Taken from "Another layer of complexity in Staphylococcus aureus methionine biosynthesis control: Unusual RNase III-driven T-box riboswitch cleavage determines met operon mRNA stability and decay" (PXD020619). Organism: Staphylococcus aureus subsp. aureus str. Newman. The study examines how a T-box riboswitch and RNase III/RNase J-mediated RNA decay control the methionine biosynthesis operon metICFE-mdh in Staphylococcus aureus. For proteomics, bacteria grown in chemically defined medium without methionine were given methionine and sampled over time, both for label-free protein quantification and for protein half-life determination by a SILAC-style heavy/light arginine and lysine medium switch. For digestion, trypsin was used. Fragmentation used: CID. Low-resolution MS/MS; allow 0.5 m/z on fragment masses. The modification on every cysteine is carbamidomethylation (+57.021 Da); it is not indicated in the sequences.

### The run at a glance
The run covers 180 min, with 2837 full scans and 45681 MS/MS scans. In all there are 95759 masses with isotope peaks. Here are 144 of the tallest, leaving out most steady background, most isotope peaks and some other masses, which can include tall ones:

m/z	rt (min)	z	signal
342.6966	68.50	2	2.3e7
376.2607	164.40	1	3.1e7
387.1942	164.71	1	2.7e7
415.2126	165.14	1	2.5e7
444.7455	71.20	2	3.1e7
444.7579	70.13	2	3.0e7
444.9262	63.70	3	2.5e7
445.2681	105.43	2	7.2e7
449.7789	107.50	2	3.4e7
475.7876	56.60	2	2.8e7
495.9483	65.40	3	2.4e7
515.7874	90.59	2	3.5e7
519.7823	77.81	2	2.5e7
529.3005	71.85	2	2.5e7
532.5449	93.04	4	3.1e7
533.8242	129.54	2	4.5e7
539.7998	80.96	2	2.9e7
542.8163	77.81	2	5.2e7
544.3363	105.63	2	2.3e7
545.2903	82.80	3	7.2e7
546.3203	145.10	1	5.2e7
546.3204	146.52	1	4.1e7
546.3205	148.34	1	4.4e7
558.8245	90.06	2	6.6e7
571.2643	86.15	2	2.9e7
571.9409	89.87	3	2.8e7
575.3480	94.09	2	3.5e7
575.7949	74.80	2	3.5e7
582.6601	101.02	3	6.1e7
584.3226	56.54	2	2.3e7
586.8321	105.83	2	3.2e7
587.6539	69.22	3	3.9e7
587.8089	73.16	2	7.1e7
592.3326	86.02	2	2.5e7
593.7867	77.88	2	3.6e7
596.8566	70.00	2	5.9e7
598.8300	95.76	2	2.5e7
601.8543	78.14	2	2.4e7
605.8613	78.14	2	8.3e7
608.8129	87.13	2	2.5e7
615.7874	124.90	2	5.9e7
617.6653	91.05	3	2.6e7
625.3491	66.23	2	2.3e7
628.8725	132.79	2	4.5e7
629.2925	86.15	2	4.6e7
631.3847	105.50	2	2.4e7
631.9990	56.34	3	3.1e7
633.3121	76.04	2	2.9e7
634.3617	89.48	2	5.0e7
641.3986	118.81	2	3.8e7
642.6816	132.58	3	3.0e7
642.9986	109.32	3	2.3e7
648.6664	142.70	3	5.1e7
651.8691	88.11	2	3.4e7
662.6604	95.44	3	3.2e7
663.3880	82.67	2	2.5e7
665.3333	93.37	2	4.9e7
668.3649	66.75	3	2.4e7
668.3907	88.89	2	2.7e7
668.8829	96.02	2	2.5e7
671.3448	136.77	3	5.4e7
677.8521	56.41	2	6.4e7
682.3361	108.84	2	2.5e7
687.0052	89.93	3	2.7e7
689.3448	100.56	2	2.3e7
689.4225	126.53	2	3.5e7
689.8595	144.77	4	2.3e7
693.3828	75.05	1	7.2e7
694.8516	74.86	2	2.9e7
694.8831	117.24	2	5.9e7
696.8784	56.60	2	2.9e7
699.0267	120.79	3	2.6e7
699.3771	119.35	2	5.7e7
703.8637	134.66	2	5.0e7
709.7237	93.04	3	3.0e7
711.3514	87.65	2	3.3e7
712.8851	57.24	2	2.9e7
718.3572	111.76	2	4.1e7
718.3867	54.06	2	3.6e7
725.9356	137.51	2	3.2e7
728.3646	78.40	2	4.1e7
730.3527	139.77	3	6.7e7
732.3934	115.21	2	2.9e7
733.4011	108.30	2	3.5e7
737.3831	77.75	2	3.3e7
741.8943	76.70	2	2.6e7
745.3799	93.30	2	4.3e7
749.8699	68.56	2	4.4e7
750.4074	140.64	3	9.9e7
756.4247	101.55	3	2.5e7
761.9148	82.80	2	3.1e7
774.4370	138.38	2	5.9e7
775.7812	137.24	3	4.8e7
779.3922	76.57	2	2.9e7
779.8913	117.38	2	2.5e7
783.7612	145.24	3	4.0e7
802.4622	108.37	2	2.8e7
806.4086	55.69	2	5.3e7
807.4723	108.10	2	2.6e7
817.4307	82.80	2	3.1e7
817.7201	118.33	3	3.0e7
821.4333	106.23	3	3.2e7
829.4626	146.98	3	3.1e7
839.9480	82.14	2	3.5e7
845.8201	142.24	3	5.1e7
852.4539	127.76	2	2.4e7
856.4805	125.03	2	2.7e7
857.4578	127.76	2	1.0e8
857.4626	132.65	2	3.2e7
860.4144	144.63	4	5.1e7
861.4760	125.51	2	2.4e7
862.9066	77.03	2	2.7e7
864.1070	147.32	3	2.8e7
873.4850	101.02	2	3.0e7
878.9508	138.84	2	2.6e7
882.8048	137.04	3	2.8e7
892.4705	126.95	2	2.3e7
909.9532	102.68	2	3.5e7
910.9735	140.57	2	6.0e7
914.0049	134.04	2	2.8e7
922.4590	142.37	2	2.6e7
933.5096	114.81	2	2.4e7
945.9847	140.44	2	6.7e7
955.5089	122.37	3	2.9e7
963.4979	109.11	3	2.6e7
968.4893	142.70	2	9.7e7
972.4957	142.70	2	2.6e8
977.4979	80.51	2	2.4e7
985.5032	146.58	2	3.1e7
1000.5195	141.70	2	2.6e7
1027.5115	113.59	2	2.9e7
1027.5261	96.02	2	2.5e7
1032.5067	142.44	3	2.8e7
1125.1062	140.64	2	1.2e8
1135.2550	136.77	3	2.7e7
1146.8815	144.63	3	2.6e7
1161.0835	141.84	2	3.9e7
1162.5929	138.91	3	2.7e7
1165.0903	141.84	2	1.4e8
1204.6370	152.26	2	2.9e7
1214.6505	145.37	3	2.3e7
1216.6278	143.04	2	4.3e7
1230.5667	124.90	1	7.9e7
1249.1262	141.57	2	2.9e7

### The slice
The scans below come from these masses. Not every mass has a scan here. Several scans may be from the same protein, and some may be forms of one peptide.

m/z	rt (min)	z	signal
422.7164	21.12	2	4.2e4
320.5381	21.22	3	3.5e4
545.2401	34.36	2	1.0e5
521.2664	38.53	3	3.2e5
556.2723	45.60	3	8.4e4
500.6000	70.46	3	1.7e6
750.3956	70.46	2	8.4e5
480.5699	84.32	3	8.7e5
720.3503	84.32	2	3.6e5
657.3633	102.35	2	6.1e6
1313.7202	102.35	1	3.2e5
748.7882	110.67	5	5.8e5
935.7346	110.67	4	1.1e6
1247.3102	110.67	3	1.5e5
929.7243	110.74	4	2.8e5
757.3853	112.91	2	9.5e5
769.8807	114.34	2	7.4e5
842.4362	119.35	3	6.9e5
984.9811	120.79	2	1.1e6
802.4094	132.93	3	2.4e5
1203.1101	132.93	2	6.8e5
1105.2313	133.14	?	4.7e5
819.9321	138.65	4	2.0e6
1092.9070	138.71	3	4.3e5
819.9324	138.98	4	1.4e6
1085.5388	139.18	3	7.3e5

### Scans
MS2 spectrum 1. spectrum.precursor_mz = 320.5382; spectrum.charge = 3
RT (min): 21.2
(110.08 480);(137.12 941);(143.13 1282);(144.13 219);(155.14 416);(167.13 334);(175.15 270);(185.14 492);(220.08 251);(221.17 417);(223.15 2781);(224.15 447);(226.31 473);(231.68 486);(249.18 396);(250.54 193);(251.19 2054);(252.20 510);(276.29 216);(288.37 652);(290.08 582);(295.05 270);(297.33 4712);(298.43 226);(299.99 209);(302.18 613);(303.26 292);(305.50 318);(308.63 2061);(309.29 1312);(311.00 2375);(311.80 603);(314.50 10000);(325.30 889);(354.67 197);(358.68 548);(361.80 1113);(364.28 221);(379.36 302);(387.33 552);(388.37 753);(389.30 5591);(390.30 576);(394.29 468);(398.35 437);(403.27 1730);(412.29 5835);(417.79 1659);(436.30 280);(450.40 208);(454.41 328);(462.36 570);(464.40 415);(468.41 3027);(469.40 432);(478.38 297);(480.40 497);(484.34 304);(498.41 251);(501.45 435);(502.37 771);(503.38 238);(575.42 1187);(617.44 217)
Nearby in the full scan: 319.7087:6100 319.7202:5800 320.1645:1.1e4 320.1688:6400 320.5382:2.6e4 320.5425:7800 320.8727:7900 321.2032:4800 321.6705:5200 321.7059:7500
Marked peaks:
y1 155.14
y2 226.31
y3 325.30
y4 462.36
y5 575.42
y6 2+ 361.80
y7 2+ 412.29
b4 498.41
y1-H2O 137.12
b5-H2O 2+ 309.29
b7 2+ or y7-H2O 2+ 403.27
precursor-H2O 3+ 314.50
imm. H 110.08
Sequence: K(+8.01)TFIHVAK(+8.01) [secure, 99%]
From: Glycerol-3-phosphate dehydrogenase [NAD(P)+] (gpsA, A6QH23)

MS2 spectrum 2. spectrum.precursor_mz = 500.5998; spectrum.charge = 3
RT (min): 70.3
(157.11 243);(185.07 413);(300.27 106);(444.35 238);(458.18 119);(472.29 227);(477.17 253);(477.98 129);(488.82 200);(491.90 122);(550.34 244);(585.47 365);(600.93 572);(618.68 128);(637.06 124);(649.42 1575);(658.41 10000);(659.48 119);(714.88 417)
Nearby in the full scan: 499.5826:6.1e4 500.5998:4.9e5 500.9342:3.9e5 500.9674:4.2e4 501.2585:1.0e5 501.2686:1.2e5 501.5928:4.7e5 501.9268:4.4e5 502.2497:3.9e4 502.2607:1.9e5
Marked peaks:
y4 472.29
y5 585.47
y9 2+ 550.34
y10 2+ 600.93
y11 2+ 658.41
y12 2+ 714.88
y12 3+ 477.17
b2 185.07
y11-H2O 2+ 649.42
a2 157.11
Sequence: ALDTTHYILTESK(+8.01) [secure, 99%]
From: 2,3-bisphosphoglycerate-dependent phosphoglycerate mutase (gpmA, A6QJQ5)

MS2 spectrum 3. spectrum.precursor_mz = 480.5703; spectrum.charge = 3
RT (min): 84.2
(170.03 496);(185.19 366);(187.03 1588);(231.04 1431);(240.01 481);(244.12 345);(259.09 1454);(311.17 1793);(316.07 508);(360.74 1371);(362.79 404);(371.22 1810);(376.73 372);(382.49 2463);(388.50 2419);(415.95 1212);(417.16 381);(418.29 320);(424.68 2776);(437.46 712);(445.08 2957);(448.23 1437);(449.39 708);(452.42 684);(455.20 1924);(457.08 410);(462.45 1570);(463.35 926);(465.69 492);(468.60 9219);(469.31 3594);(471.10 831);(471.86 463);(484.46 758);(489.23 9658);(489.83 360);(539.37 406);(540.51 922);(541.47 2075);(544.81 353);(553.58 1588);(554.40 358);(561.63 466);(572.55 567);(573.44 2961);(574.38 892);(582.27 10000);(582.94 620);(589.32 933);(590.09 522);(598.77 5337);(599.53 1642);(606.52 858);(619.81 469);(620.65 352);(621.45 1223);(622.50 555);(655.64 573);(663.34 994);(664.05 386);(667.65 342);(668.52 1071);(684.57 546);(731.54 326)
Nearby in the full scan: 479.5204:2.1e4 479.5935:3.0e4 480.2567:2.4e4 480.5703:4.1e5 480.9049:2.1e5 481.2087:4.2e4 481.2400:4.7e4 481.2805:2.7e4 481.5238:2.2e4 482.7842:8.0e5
Marked peaks:
y1 185.19
y2 371.22
y4 621.45
y4 2+ 311.17
y6 2+ 424.68
y7 2+ 489.23
y9 2+ 582.27
b2-H2O 259.09
b4-H2O 445.08
y5 2+ or b6 2+ 360.74
y4 13C 622.50
Sequence: EFGEEQVHIWR(+10.01) [secure, 99%]
From: 2,3-bisphosphoglycerate-dependent phosphoglycerate mutase (gpmA, A6QJQ5)

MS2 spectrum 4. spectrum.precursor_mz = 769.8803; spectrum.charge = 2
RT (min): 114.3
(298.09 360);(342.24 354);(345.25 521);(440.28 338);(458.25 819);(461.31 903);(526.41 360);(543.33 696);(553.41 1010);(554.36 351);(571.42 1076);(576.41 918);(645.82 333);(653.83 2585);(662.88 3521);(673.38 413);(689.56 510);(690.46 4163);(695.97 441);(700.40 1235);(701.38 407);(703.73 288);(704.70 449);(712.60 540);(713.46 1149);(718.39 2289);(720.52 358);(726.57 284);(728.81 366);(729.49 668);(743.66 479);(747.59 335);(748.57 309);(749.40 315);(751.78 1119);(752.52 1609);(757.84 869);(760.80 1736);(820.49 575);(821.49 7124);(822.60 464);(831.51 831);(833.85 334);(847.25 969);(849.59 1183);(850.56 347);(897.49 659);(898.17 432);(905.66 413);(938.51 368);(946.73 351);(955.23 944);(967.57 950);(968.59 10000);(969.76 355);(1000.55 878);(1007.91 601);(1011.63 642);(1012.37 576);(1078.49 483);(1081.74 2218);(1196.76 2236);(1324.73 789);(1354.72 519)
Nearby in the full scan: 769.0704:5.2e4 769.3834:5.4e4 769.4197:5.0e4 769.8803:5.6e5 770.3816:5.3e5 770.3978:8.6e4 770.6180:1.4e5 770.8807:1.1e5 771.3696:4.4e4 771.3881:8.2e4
Marked peaks:
y3 461.31
y4 576.41
y5 690.46
y6 821.49
y7 968.59
y8 1081.74
y9 1196.76
y10 1324.73
y10 2+ 662.88
y11 2+ 713.46
b4 458.25
b5 571.42
b6 718.39
b7 849.59
b9 1078.49
b11 1354.72
y5-NH3 673.38
b4-H2O 440.28
b5-H2O 553.41
b6-H2O 700.40
b7-H2O 831.51
a5 543.33
precursor-H2O 2+ 760.80
y6 13C 822.60
b7 13C 850.56
y7 13C 969.76
Sequence: LTQDLFMNDYLR(+10.01) [secure, 99%]
From: Glycerol-3-phosphate dehydrogenase [NAD(P)+] (gpsA, A6QH23)

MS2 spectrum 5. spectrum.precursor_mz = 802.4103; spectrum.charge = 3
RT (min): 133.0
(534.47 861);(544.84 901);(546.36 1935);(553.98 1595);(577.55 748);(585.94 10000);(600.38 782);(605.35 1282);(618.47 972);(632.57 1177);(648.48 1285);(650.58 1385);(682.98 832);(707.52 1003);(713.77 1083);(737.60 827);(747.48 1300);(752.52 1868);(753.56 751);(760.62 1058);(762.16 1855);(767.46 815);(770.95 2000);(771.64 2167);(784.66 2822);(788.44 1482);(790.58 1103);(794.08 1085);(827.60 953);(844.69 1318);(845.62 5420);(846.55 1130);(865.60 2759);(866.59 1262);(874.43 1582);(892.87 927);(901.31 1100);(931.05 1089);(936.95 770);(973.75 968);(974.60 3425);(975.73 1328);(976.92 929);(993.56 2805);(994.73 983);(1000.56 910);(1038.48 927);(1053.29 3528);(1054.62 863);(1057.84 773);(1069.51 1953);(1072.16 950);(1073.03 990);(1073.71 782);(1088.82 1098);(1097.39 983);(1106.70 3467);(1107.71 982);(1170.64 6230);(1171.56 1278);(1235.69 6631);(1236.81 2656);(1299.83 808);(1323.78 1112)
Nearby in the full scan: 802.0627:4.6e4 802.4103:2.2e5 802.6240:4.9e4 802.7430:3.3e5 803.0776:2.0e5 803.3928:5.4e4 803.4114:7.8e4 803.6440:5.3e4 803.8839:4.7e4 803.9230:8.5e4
Marked peaks:
y4 546.36
y6 788.44
y7 845.62
y8 974.60
y9 1073.71
y10 1170.64
y10 2+ 585.94
y11 1299.83
y11 2+ 650.58
y13 2+ 770.95
y15 2+ 901.31
y16 2+ 936.95
y19 2+ 1072.16
b6 605.35
b7 752.52
b8 865.60
b9 993.56
b10 1106.70
b10 2+ 553.98
b11 1235.69
b11 2+ 618.47
y14 2+ or y7-H2O 827.60
b7 13C 753.56
y7 13C 846.55
b8 13C 866.59
y8 13C 975.73
b9 13C 994.73
b10 13C 1107.71
y10 13C 1171.56
b11 13C 1236.81
Sequence: YVGDVAFLQIEPVEGELNYNK(+8.01) [secure, 99%]
From: Uncharacterized protein (NWMN_1635, A0A0H3KDC8)

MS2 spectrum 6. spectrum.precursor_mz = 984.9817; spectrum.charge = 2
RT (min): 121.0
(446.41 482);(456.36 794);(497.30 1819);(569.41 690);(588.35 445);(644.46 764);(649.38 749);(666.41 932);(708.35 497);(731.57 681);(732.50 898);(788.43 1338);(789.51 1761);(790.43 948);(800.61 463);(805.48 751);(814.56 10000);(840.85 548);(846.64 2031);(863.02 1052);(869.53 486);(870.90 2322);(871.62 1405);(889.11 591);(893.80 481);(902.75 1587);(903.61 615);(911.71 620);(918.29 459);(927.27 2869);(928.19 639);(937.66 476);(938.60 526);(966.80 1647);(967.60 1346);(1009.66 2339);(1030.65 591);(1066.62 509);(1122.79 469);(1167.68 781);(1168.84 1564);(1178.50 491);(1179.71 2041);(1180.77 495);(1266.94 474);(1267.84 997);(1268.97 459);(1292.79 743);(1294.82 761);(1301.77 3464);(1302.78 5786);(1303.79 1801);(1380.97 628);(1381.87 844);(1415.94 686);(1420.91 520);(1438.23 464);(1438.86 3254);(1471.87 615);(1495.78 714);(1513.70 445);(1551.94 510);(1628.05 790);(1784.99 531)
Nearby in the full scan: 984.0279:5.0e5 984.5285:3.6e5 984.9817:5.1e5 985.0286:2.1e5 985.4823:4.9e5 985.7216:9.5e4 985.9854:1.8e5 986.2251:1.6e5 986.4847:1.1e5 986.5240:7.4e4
Marked peaks:
y4 456.36
y5 569.41
y6 732.50
y7 846.64
y8 1009.66
y9 1122.79
y10 1179.71
y11 1294.82
y12 1381.87
y13 1438.86
y14 1551.94
b6 588.35
b8 790.43
b14 1513.70
b17 1784.99
y13-H2O 1420.91
b14-H2O 1495.78
y10 13C 1180.77
Sequence: SSNEIGSDGLYNYISAIR(+10.01) [secure, 99%]
From: asparaginase (ansA, A0A0H3KCT5)

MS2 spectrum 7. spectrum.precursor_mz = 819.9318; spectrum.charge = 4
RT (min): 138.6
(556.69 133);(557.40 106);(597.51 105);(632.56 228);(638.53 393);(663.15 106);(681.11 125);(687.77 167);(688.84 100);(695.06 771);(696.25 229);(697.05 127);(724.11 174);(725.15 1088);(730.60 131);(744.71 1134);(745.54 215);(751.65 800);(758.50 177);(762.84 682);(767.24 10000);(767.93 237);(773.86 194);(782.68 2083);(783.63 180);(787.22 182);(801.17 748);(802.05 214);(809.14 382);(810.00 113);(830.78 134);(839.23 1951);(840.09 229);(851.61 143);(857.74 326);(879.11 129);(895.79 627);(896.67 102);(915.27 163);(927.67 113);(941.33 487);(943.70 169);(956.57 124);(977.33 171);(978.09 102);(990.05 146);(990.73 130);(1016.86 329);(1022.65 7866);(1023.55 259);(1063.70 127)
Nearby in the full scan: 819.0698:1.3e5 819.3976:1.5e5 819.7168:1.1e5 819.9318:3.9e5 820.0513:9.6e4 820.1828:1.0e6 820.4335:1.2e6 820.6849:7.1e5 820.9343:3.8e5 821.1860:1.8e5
Marked peaks:
y12 2+ 632.56
y14 2+ 725.15
y15 2+ 782.68
y16 2+ 839.23
y17 2+ 895.79
y27 3+ 1022.65
b12 2+ 744.71
b14 2+ 857.74
Sequence: VIPFWTDHISQYLLDGQTVLVSAHGNSIR(+10.01) [secure, 99%]
From: 2,3-bisphosphoglycerate-dependent phosphoglycerate mutase (gpmA, A6QJQ5)

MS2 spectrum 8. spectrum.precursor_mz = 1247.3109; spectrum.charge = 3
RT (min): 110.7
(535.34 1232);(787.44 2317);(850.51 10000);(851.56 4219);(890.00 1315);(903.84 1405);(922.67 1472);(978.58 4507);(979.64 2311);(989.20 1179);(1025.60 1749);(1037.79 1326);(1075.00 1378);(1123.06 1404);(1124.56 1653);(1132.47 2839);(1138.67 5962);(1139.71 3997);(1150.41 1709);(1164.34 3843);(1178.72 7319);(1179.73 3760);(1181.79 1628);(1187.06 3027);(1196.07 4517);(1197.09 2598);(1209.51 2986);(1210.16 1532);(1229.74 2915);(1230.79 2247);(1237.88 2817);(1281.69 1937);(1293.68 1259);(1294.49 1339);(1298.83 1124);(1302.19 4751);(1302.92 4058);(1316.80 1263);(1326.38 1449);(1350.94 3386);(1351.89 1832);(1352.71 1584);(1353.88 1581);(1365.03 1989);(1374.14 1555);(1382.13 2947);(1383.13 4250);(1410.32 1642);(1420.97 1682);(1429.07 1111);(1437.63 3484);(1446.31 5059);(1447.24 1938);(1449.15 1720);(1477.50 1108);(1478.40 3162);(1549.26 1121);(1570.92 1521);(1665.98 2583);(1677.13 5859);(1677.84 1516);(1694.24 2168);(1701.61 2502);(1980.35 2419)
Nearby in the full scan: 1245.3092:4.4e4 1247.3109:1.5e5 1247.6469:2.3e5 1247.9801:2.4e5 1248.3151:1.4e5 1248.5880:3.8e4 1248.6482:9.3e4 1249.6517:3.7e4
Marked peaks:
y8 850.51
y10 978.58
y11 1138.67
y12 1237.88
y13 1350.94
y28 2+ 1477.50
b7 787.44
b20 2+ 1075.00
b24 2+ 1302.19
b25 2+ 1382.13
b26 2+ 1410.32
b22 2+ or b34 3+ 1196.07
y8 13C 851.56
y10 13C 979.64
y11 13C 1139.71
y13 13C 1351.89
Sequence: DK(+8.01)HPDADK(+8.01)LSVLNVNVGNDTLQIVCGAPNVEAGQK(+8.01) [probable, 90%]
From: Uncharacterized protein (NWMN_1635, A0A0H3KDC8)

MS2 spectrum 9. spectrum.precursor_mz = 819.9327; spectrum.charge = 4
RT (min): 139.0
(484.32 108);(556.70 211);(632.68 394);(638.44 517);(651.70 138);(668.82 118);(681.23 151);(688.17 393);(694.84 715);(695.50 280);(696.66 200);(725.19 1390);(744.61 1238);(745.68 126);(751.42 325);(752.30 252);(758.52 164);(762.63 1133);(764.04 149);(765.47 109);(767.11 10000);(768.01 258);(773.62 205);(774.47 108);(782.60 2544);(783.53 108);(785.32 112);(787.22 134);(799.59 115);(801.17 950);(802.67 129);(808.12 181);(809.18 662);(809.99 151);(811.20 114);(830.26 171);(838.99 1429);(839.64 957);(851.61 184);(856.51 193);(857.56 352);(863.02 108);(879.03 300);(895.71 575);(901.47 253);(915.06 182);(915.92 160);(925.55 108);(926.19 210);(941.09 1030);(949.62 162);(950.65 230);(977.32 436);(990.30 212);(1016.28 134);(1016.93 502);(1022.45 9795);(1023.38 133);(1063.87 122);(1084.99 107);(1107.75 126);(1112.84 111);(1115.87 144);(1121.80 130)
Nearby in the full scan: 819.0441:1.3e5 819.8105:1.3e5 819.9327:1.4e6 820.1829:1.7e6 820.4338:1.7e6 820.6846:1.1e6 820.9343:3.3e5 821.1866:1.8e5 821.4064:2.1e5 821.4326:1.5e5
The same precursor as scan 7 and at about the same time. The peaks in common include scan 7's b14 2+, y14 2+, y15 2+, y16 2+, y17 2+ and y27 3+.
Marked peaks:
y9 950.65
y14 2+ 725.19
y15 2+ 782.60
y16 2+ 838.99
y17 2+ 895.71
y18 2+ 977.32
y25 3+ 941.09
y27 3+ 1022.45
b13 2+ 801.17
b14 2+ 857.56
b12 2+ or b6 744.61
Sequence: VIPFWTDHISQYLLDGQTVLVSAHGNSIR(+10.01) [secure, 99%]
From: 2,3-bisphosphoglycerate-dependent phosphoglycerate mutase (gpmA, A6QJQ5)

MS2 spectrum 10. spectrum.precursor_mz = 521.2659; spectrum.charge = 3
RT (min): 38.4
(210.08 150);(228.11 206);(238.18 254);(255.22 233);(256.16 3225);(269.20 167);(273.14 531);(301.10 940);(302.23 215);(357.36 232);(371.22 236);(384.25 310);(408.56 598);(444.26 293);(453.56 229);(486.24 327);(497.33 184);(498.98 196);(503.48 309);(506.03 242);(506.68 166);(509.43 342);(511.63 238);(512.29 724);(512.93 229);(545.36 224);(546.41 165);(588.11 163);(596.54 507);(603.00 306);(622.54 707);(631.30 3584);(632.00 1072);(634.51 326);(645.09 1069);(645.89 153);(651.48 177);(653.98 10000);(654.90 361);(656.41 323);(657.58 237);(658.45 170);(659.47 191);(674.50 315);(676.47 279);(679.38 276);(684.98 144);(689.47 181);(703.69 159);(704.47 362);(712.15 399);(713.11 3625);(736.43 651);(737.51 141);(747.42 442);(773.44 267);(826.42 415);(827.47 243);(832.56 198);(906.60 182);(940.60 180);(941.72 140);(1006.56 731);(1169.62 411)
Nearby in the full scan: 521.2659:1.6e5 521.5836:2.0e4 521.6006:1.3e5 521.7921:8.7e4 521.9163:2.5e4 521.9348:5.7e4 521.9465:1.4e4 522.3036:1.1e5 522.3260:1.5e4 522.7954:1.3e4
Marked peaks:
y2 256.16
y3 371.22
y4 486.24
y6 736.43
y11 2+ 603.00
y12 2+ 631.30
y13 2+ 713.11
b2 301.10
b6 656.41
b7 2+ 357.36
b8 826.42
b11 2+ 596.54
b12 2+ 653.98
y2-H2O 238.18
b12-H2O 2+ 645.09
a2 273.14
y6 13C 737.51
b8 13C 827.47
Sequence: HYGGLQGLNK(+8.01)DDAR(+10.01) [secure, 99%]
From: 2,3-bisphosphoglycerate-dependent phosphoglycerate mutase (gpmA, A6QJQ5)

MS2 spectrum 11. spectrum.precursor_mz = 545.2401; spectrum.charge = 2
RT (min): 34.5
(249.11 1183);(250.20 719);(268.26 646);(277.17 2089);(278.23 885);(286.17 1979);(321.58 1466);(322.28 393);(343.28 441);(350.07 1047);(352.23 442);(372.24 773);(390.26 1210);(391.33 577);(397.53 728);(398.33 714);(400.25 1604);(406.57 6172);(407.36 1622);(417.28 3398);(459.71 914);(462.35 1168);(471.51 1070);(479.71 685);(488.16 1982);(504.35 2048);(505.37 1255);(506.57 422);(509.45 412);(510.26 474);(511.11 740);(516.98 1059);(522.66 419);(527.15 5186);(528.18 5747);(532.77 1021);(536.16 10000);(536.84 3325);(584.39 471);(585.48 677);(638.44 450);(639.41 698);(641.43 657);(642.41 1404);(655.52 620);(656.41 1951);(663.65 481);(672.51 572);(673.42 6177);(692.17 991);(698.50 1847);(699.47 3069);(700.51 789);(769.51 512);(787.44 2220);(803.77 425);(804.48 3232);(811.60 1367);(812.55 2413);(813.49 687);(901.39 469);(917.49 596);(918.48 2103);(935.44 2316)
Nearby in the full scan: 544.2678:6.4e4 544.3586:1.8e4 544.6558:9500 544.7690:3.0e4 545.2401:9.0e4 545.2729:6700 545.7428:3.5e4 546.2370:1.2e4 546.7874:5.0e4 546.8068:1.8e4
Marked peaks:
y5 673.42
y6 804.48
y7 918.48
y7 2+ 459.71
y9 2+ 516.98
b9 935.44
y7-NH3 901.39
b9-H2O 917.49
b4 or y2 286.17
b5-NH3 or y3-NH3 400.25
y3 or b5 417.28
y5-NH3 or b7-NH3 656.41
y6-NH3 or b8-NH3 787.44
precursor-H2O 2+ 536.16
Sequence: GGGNMQQMMK(+8.01) [secure, 99%]
From: Nucleoid-associated protein NWMN_0443 (NWMN_0443, A6QED3)

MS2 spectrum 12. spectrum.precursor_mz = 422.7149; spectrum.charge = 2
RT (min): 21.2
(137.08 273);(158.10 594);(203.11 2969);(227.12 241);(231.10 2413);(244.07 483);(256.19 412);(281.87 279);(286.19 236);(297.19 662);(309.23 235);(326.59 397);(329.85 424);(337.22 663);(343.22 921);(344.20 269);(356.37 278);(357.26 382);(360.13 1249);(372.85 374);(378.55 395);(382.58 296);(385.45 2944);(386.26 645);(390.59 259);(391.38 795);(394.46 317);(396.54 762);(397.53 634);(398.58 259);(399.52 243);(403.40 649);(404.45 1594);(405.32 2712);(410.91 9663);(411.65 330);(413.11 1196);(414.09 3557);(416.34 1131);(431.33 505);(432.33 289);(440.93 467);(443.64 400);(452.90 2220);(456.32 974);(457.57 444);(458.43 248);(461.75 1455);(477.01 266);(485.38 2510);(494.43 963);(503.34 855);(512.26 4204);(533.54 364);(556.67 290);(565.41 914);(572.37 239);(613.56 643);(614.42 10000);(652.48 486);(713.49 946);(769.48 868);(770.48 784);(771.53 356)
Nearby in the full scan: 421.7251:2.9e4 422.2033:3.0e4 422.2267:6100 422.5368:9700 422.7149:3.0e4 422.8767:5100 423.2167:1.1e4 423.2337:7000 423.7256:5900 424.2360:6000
Marked peaks:
y2 286.19
y3 357.26
y5 485.38
y6 614.42
y7 713.49
b2 231.10
b3 360.13
b4 431.33
a2 203.11
Sequence: MVEAGATR(+10.01) [secure, 99%]
From: Deoxyribose-phosphate aldolase 1 (deoC1, P61108) (or a close relative)

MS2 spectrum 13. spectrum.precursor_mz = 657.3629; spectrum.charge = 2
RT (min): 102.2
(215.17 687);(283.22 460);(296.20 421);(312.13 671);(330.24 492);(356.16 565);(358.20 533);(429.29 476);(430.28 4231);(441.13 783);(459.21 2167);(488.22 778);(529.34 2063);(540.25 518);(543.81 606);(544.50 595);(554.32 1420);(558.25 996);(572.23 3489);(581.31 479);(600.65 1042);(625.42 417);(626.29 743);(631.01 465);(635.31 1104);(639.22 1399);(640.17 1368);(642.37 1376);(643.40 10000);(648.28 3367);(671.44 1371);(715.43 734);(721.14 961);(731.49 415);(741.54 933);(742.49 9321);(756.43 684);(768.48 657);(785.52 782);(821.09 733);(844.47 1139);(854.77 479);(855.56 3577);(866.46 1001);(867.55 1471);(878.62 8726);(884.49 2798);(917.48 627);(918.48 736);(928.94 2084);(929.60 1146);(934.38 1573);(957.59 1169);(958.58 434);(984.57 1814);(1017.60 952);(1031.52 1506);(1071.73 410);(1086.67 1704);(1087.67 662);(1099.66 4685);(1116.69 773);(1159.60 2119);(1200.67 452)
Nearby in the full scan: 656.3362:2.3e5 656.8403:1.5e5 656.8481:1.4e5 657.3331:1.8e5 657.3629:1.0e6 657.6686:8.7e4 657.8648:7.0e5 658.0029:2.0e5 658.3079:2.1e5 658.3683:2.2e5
Marked peaks:
y2 283.22
y3 430.28
y4 529.34
y5 643.40
y6 742.49
y7 855.56
y8 984.57
y9 1099.66
y10 1200.67
b2 215.17
b3 330.24
b4 459.21
b5 572.23
b6 671.44
b7 785.52
b8 884.49
b9 1031.52
b10 1159.60
y5-H2O 625.42
y5-NH3 626.29
b3-H2O 312.13
b4-H2O 441.13
b5-H2O 554.32
b7-NH3 768.48
b8-H2O 866.46
b8-NH3 867.55
precursor-H2O 2+ 648.28
Sequence: LTDELVNVFQK(+8.01) [secure, 99%]
From: Uncharacterized protein (NWMN_1635, A0A0H3KDC8)

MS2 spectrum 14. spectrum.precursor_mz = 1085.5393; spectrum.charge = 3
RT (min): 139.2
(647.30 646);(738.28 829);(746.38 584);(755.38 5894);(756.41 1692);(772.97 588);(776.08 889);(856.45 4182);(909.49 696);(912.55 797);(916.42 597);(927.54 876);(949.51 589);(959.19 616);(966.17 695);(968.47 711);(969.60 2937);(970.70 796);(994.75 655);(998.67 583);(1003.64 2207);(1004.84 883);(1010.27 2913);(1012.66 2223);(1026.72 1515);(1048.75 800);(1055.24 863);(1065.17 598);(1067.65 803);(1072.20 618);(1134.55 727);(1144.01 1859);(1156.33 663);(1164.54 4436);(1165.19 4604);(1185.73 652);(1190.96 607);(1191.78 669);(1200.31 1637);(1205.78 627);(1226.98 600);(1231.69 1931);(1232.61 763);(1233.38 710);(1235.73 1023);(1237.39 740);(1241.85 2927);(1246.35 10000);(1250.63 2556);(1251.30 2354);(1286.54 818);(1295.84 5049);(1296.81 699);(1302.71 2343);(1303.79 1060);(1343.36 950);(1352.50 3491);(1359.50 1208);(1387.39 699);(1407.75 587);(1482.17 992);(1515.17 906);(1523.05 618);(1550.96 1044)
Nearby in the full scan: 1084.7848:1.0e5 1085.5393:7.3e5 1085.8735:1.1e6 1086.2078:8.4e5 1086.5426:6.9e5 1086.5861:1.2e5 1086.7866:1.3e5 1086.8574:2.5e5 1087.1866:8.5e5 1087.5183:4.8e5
Marked peaks:
y6 755.38
y7 856.45
y8 969.60
y10 1231.69
y11 1302.71
y19 2+ 1164.54
y20 2+ 1246.35
y21 2+ 1295.84
y22 2+ 1352.50
y25 2+ 1482.17
b8 927.54
b17 2+ 1012.66
b19 2+ 1144.01
b20 2+ 1200.31
b21 2+ 1250.63
b26 2+ 1550.96
y9-NH3 1067.65
y22-H2O 2+ 1343.36
b6-H2O 647.30
b7-H2O 746.38
b8-H2O 909.49
b17-H2O 2+ 1003.64
b19-H2O 2+ 1134.55
b21-H2O 2+ 1241.85
y6 13C 756.41
y8 13C 970.70
y10 13C 1232.61
y11 13C 1303.79
Sequence: EYSTAIVYPDR(+10.01)ENIYQAFDLTPFENIK(+8.01) [secure, 99%]
From: Uracil-DNA glycosylase (ung, A6QEN4)

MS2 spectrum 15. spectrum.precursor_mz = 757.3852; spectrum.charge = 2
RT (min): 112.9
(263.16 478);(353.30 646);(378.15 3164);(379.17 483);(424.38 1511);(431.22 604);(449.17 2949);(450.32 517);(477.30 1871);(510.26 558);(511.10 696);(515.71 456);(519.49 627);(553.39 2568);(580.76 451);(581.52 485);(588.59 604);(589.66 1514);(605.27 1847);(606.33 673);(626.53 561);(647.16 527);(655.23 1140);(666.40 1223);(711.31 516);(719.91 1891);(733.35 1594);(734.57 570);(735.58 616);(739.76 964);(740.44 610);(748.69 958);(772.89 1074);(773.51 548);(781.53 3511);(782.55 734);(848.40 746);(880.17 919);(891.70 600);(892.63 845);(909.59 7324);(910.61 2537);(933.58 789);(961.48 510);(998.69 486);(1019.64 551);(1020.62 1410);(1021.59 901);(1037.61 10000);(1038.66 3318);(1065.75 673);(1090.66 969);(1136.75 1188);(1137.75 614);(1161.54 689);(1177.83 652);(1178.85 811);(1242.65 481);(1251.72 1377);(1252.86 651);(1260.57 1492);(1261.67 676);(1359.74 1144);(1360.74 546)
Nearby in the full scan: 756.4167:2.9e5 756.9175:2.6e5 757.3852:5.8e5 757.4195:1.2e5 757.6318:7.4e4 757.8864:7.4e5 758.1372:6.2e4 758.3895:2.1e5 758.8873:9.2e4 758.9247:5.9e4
Marked peaks:
y3 353.30
y4 424.38
y5 553.39
y6 666.40
y7 781.53
y8 909.59
y9 1037.61
y9 2+ 519.49
y10 1136.75
y11 1251.72
y11 2+ 626.53
b2 263.16
b3 378.15
b4 477.30
b5 605.27
b6 733.35
b7 848.40
b8 961.48
b9 1090.66
b10 1161.54
b11 1260.57
b12 1359.74
y8-H2O 891.70
y8-NH3 892.63
y9-H2O 1019.64
y9-NH3 1020.62
b11-H2O 1242.65
a4 449.17
a8 933.58
precursor-H2O 2+ 748.69
b3 13C 379.17
b5 13C 606.33
y7 13C 782.55
y8 13C 910.61
y9-NH3 13C 1021.59
y9 13C 1038.66
y10 13C 1137.75
y11 13C 1252.86
b11 13C 1261.67
b12 13C 1360.74
Sequence: FDDVQQDIEAVVK(+8.01) [secure, 99%]
From: Deoxyribose-phosphate aldolase 1 (deoC1, P61108) (or a close relative)

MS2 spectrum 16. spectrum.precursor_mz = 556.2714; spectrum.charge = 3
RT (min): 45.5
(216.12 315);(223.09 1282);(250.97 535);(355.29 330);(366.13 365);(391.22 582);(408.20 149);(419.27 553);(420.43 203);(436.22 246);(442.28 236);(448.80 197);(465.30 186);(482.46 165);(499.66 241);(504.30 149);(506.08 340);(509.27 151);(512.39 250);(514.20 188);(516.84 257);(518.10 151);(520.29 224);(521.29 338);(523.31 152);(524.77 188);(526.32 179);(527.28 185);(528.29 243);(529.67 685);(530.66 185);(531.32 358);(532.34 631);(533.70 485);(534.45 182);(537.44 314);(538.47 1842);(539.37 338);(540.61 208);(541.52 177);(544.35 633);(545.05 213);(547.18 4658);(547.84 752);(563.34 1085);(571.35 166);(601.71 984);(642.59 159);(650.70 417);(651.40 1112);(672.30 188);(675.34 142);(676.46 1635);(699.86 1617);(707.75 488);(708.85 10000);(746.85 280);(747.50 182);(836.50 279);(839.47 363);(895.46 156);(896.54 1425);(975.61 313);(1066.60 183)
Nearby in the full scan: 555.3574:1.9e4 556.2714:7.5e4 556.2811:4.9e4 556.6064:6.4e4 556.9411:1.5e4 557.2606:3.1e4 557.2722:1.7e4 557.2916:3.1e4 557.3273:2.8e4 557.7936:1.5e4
Marked peaks:
y3 442.28
y9 2+ 533.70
y10 2+ 601.71
y11 2+ 651.40
y12 2+ 708.85
b2 250.97
b3 366.13
y12-H2O 2+ 699.86
a2 223.09
Sequence: SYDVK(+8.01)PPAETEEQR(+10.01) [secure, 98%]
From: 2,3-bisphosphoglycerate-dependent phosphoglycerate mutase (gpmA, A6QJQ5)

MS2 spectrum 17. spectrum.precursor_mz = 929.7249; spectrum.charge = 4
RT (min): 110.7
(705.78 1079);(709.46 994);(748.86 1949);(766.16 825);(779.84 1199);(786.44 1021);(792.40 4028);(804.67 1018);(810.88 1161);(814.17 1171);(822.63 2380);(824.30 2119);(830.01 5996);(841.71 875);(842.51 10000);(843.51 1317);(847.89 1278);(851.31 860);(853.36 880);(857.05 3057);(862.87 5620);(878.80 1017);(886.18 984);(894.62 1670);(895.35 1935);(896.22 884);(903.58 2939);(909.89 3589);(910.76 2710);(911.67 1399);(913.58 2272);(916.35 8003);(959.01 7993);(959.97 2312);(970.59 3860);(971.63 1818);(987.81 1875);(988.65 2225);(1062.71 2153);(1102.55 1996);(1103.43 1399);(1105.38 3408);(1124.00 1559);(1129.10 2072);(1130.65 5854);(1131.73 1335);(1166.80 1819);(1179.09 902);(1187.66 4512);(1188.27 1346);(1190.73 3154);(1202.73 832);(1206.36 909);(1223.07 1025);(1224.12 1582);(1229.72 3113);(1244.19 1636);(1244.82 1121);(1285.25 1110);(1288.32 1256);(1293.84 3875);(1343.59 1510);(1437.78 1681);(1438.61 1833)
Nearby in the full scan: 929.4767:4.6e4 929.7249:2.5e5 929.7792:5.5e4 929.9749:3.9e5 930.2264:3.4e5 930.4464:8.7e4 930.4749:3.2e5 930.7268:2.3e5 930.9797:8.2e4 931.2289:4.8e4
Marked peaks:
y8 842.51
y9 913.58
y10 970.59
y11 1130.65
y12 1229.72
b22 2+ 1187.66
b23 2+ 1244.19
b23 3+ 830.01
b24 2+ 1293.84
b24 3+ 862.87
b25 3+ 916.35
b27 2+ 1437.78
b31 3+ 1105.38
b22 3+ or y15 2+ 792.40
b18 2+ or b27 3+ 959.01
y8 13C 843.51
y10 13C 971.63
y11 13C 1131.73
Sequence: DKHPDADKLSVLNVNVGNDTLQIVCGAPNVEAGQK [probable, 90%]
From: Uncharacterized protein (NWMN_1635, A0A0H3KDC8)

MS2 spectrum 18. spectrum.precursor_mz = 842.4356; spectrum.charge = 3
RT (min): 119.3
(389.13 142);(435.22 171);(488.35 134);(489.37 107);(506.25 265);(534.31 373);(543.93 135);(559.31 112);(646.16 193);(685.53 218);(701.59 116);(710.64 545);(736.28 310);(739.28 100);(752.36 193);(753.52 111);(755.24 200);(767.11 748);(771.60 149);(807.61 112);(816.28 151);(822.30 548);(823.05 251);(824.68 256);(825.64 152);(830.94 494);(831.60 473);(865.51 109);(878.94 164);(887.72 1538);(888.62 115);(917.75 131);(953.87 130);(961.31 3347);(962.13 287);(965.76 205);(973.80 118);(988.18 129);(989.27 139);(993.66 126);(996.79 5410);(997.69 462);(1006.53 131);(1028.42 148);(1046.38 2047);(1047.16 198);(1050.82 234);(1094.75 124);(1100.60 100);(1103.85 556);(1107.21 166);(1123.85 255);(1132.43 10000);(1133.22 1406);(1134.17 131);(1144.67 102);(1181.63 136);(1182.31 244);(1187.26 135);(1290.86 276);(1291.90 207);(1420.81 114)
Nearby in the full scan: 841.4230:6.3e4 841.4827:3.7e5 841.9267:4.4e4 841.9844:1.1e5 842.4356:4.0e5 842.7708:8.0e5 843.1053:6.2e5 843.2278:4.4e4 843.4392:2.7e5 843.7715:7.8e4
Compared with scan 5, this peptide measures about 120.08 Da heavier. Shifted by that mass, divided by the ion's charge: that scan's y10 to 1290.86 (y11 here), y11 2+ to 710.64 (y12 2+ here), y13 2+ to 830.94 (y14 2+ here), y15 2+ to 961.31 (y16 2+ here), y16 2+ to 996.79 (y17 2+ here).
Marked peaks:
y11 1290.86
y12 2+ 710.64
y13 2+ 767.11
y14 2+ 830.94
y15 2+ 887.72
y16 2+ 961.31
y17 2+ 996.79
y18 2+ 1046.38
y19 2+ 1103.85
y19 3+ 736.28
y20 2+ 1132.43
y20 3+ 755.24
y11 13C 1291.90
Sequence: YVGDVAFLQIEPVEGELNYNKK [secure, 99%]
From: Uncharacterized protein (NWMN_1635, A0A0H3KDC8)

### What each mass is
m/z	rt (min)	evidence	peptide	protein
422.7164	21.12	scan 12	MVEAGATR(+10.01)	deoC1 (or a close relative)
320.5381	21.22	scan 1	K(+8.01)TFIHVAK(+8.01)	gpsA
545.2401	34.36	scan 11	GGGNMQQMMK(+8.01)	NWMN_0443
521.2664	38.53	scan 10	HYGGLQGLNK(+8.01)DDAR(+10.01)	gpmA
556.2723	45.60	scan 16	SYDVK(+8.01)PPAETEEQR(+10.01)	gpmA
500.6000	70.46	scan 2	ALDTTHYILTESK(+8.01)	gpmA
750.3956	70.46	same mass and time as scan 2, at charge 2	ALDTTHYILTESK(+8.01)	gpmA
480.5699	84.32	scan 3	EFGEEQVHIWR(+10.01)	gpmA
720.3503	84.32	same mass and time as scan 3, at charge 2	EFGEEQVHIWR(+10.01)	gpmA
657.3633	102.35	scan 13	LTDELVNVFQK(+8.01)	Uncharacterized protein (A0A0H3KDC8)
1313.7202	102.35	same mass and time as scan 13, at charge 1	LTDELVNVFQK(+8.01)	Uncharacterized protein (A0A0H3KDC8)
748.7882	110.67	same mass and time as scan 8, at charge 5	DK(+8.01)HPDADK(+8.01)LSVLNVNVGNDTLQIVCGAPNVEAGQK(+8.01)	Uncharacterized protein (A0A0H3KDC8)
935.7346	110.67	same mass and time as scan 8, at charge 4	DK(+8.01)HPDADK(+8.01)LSVLNVNVGNDTLQIVCGAPNVEAGQK(+8.01)	Uncharacterized protein (A0A0H3KDC8)
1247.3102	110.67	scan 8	DK(+8.01)HPDADK(+8.01)LSVLNVNVGNDTLQIVCGAPNVEAGQK(+8.01)	Uncharacterized protein (A0A0H3KDC8)
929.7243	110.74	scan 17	DKHPDADKLSVLNVNVGNDTLQIVCGAPNVEAGQK	Uncharacterized protein (A0A0H3KDC8)
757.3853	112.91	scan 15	FDDVQQDIEAVVK(+8.01)	deoC1 (or a close relative)
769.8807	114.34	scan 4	LTQDLFMNDYLR(+10.01)	gpsA
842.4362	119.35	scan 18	YVGDVAFLQIEPVEGELNYNKK	Uncharacterized protein (A0A0H3KDC8)
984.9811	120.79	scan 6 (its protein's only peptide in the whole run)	SSNEIGSDGLYNYISAIR(+10.01)	ansA (rests on one peptide)
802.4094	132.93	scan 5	YVGDVAFLQIEPVEGELNYNK(+8.01)	Uncharacterized protein (A0A0H3KDC8)
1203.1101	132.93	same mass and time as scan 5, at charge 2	YVGDVAFLQIEPVEGELNYNK(+8.01)	Uncharacterized protein (A0A0H3KDC8)
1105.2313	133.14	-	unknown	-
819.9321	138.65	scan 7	VIPFWTDHISQYLLDGQTVLVSAHGNSIR(+10.01)	gpmA
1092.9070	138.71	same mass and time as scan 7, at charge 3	VIPFWTDHISQYLLDGQTVLVSAHGNSIR(+10.01)	gpmA
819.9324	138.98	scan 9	VIPFWTDHISQYLLDGQTVLVSAHGNSIR(+10.01)	gpmA
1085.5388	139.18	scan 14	EYSTAIVYPDR(+10.01)ENIYQAFDLTPFENIK(+8.01)	ung

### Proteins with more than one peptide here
- Scans 1 and 4: 2 peptides of Glycerol-3-phosphate dehydrogenase [NAD(P)+] (gpsA, A6QH23). These scans cover residues 99-106 and 164-175 of its 332 residues.
- Scans 2, 3, 7, 9, 10 and 16: 5 peptides of 2,3-bisphosphoglycerate-dependent phosphoglycerate mutase (gpmA, A6QJQ5). These scans cover residues 61-73, 89-102, 104-114, 116-129 and 159-187 of its 228 residues.
- Scans 5, 8, 13, 17 and 18: 4 peptides of Uncharacterized protein (NWMN_1635, A0A0H3KDC8). These scans cover residues 9-30, 64-74 and 102-136 of its 198 residues.
- Scans 12 and 15: 2 peptides of Deoxyribose-phosphate aldolase 1 (deoC1, P61108). These scans cover residues 102-114 and 194-201 of its 220 residues. Each could also come from a close relative.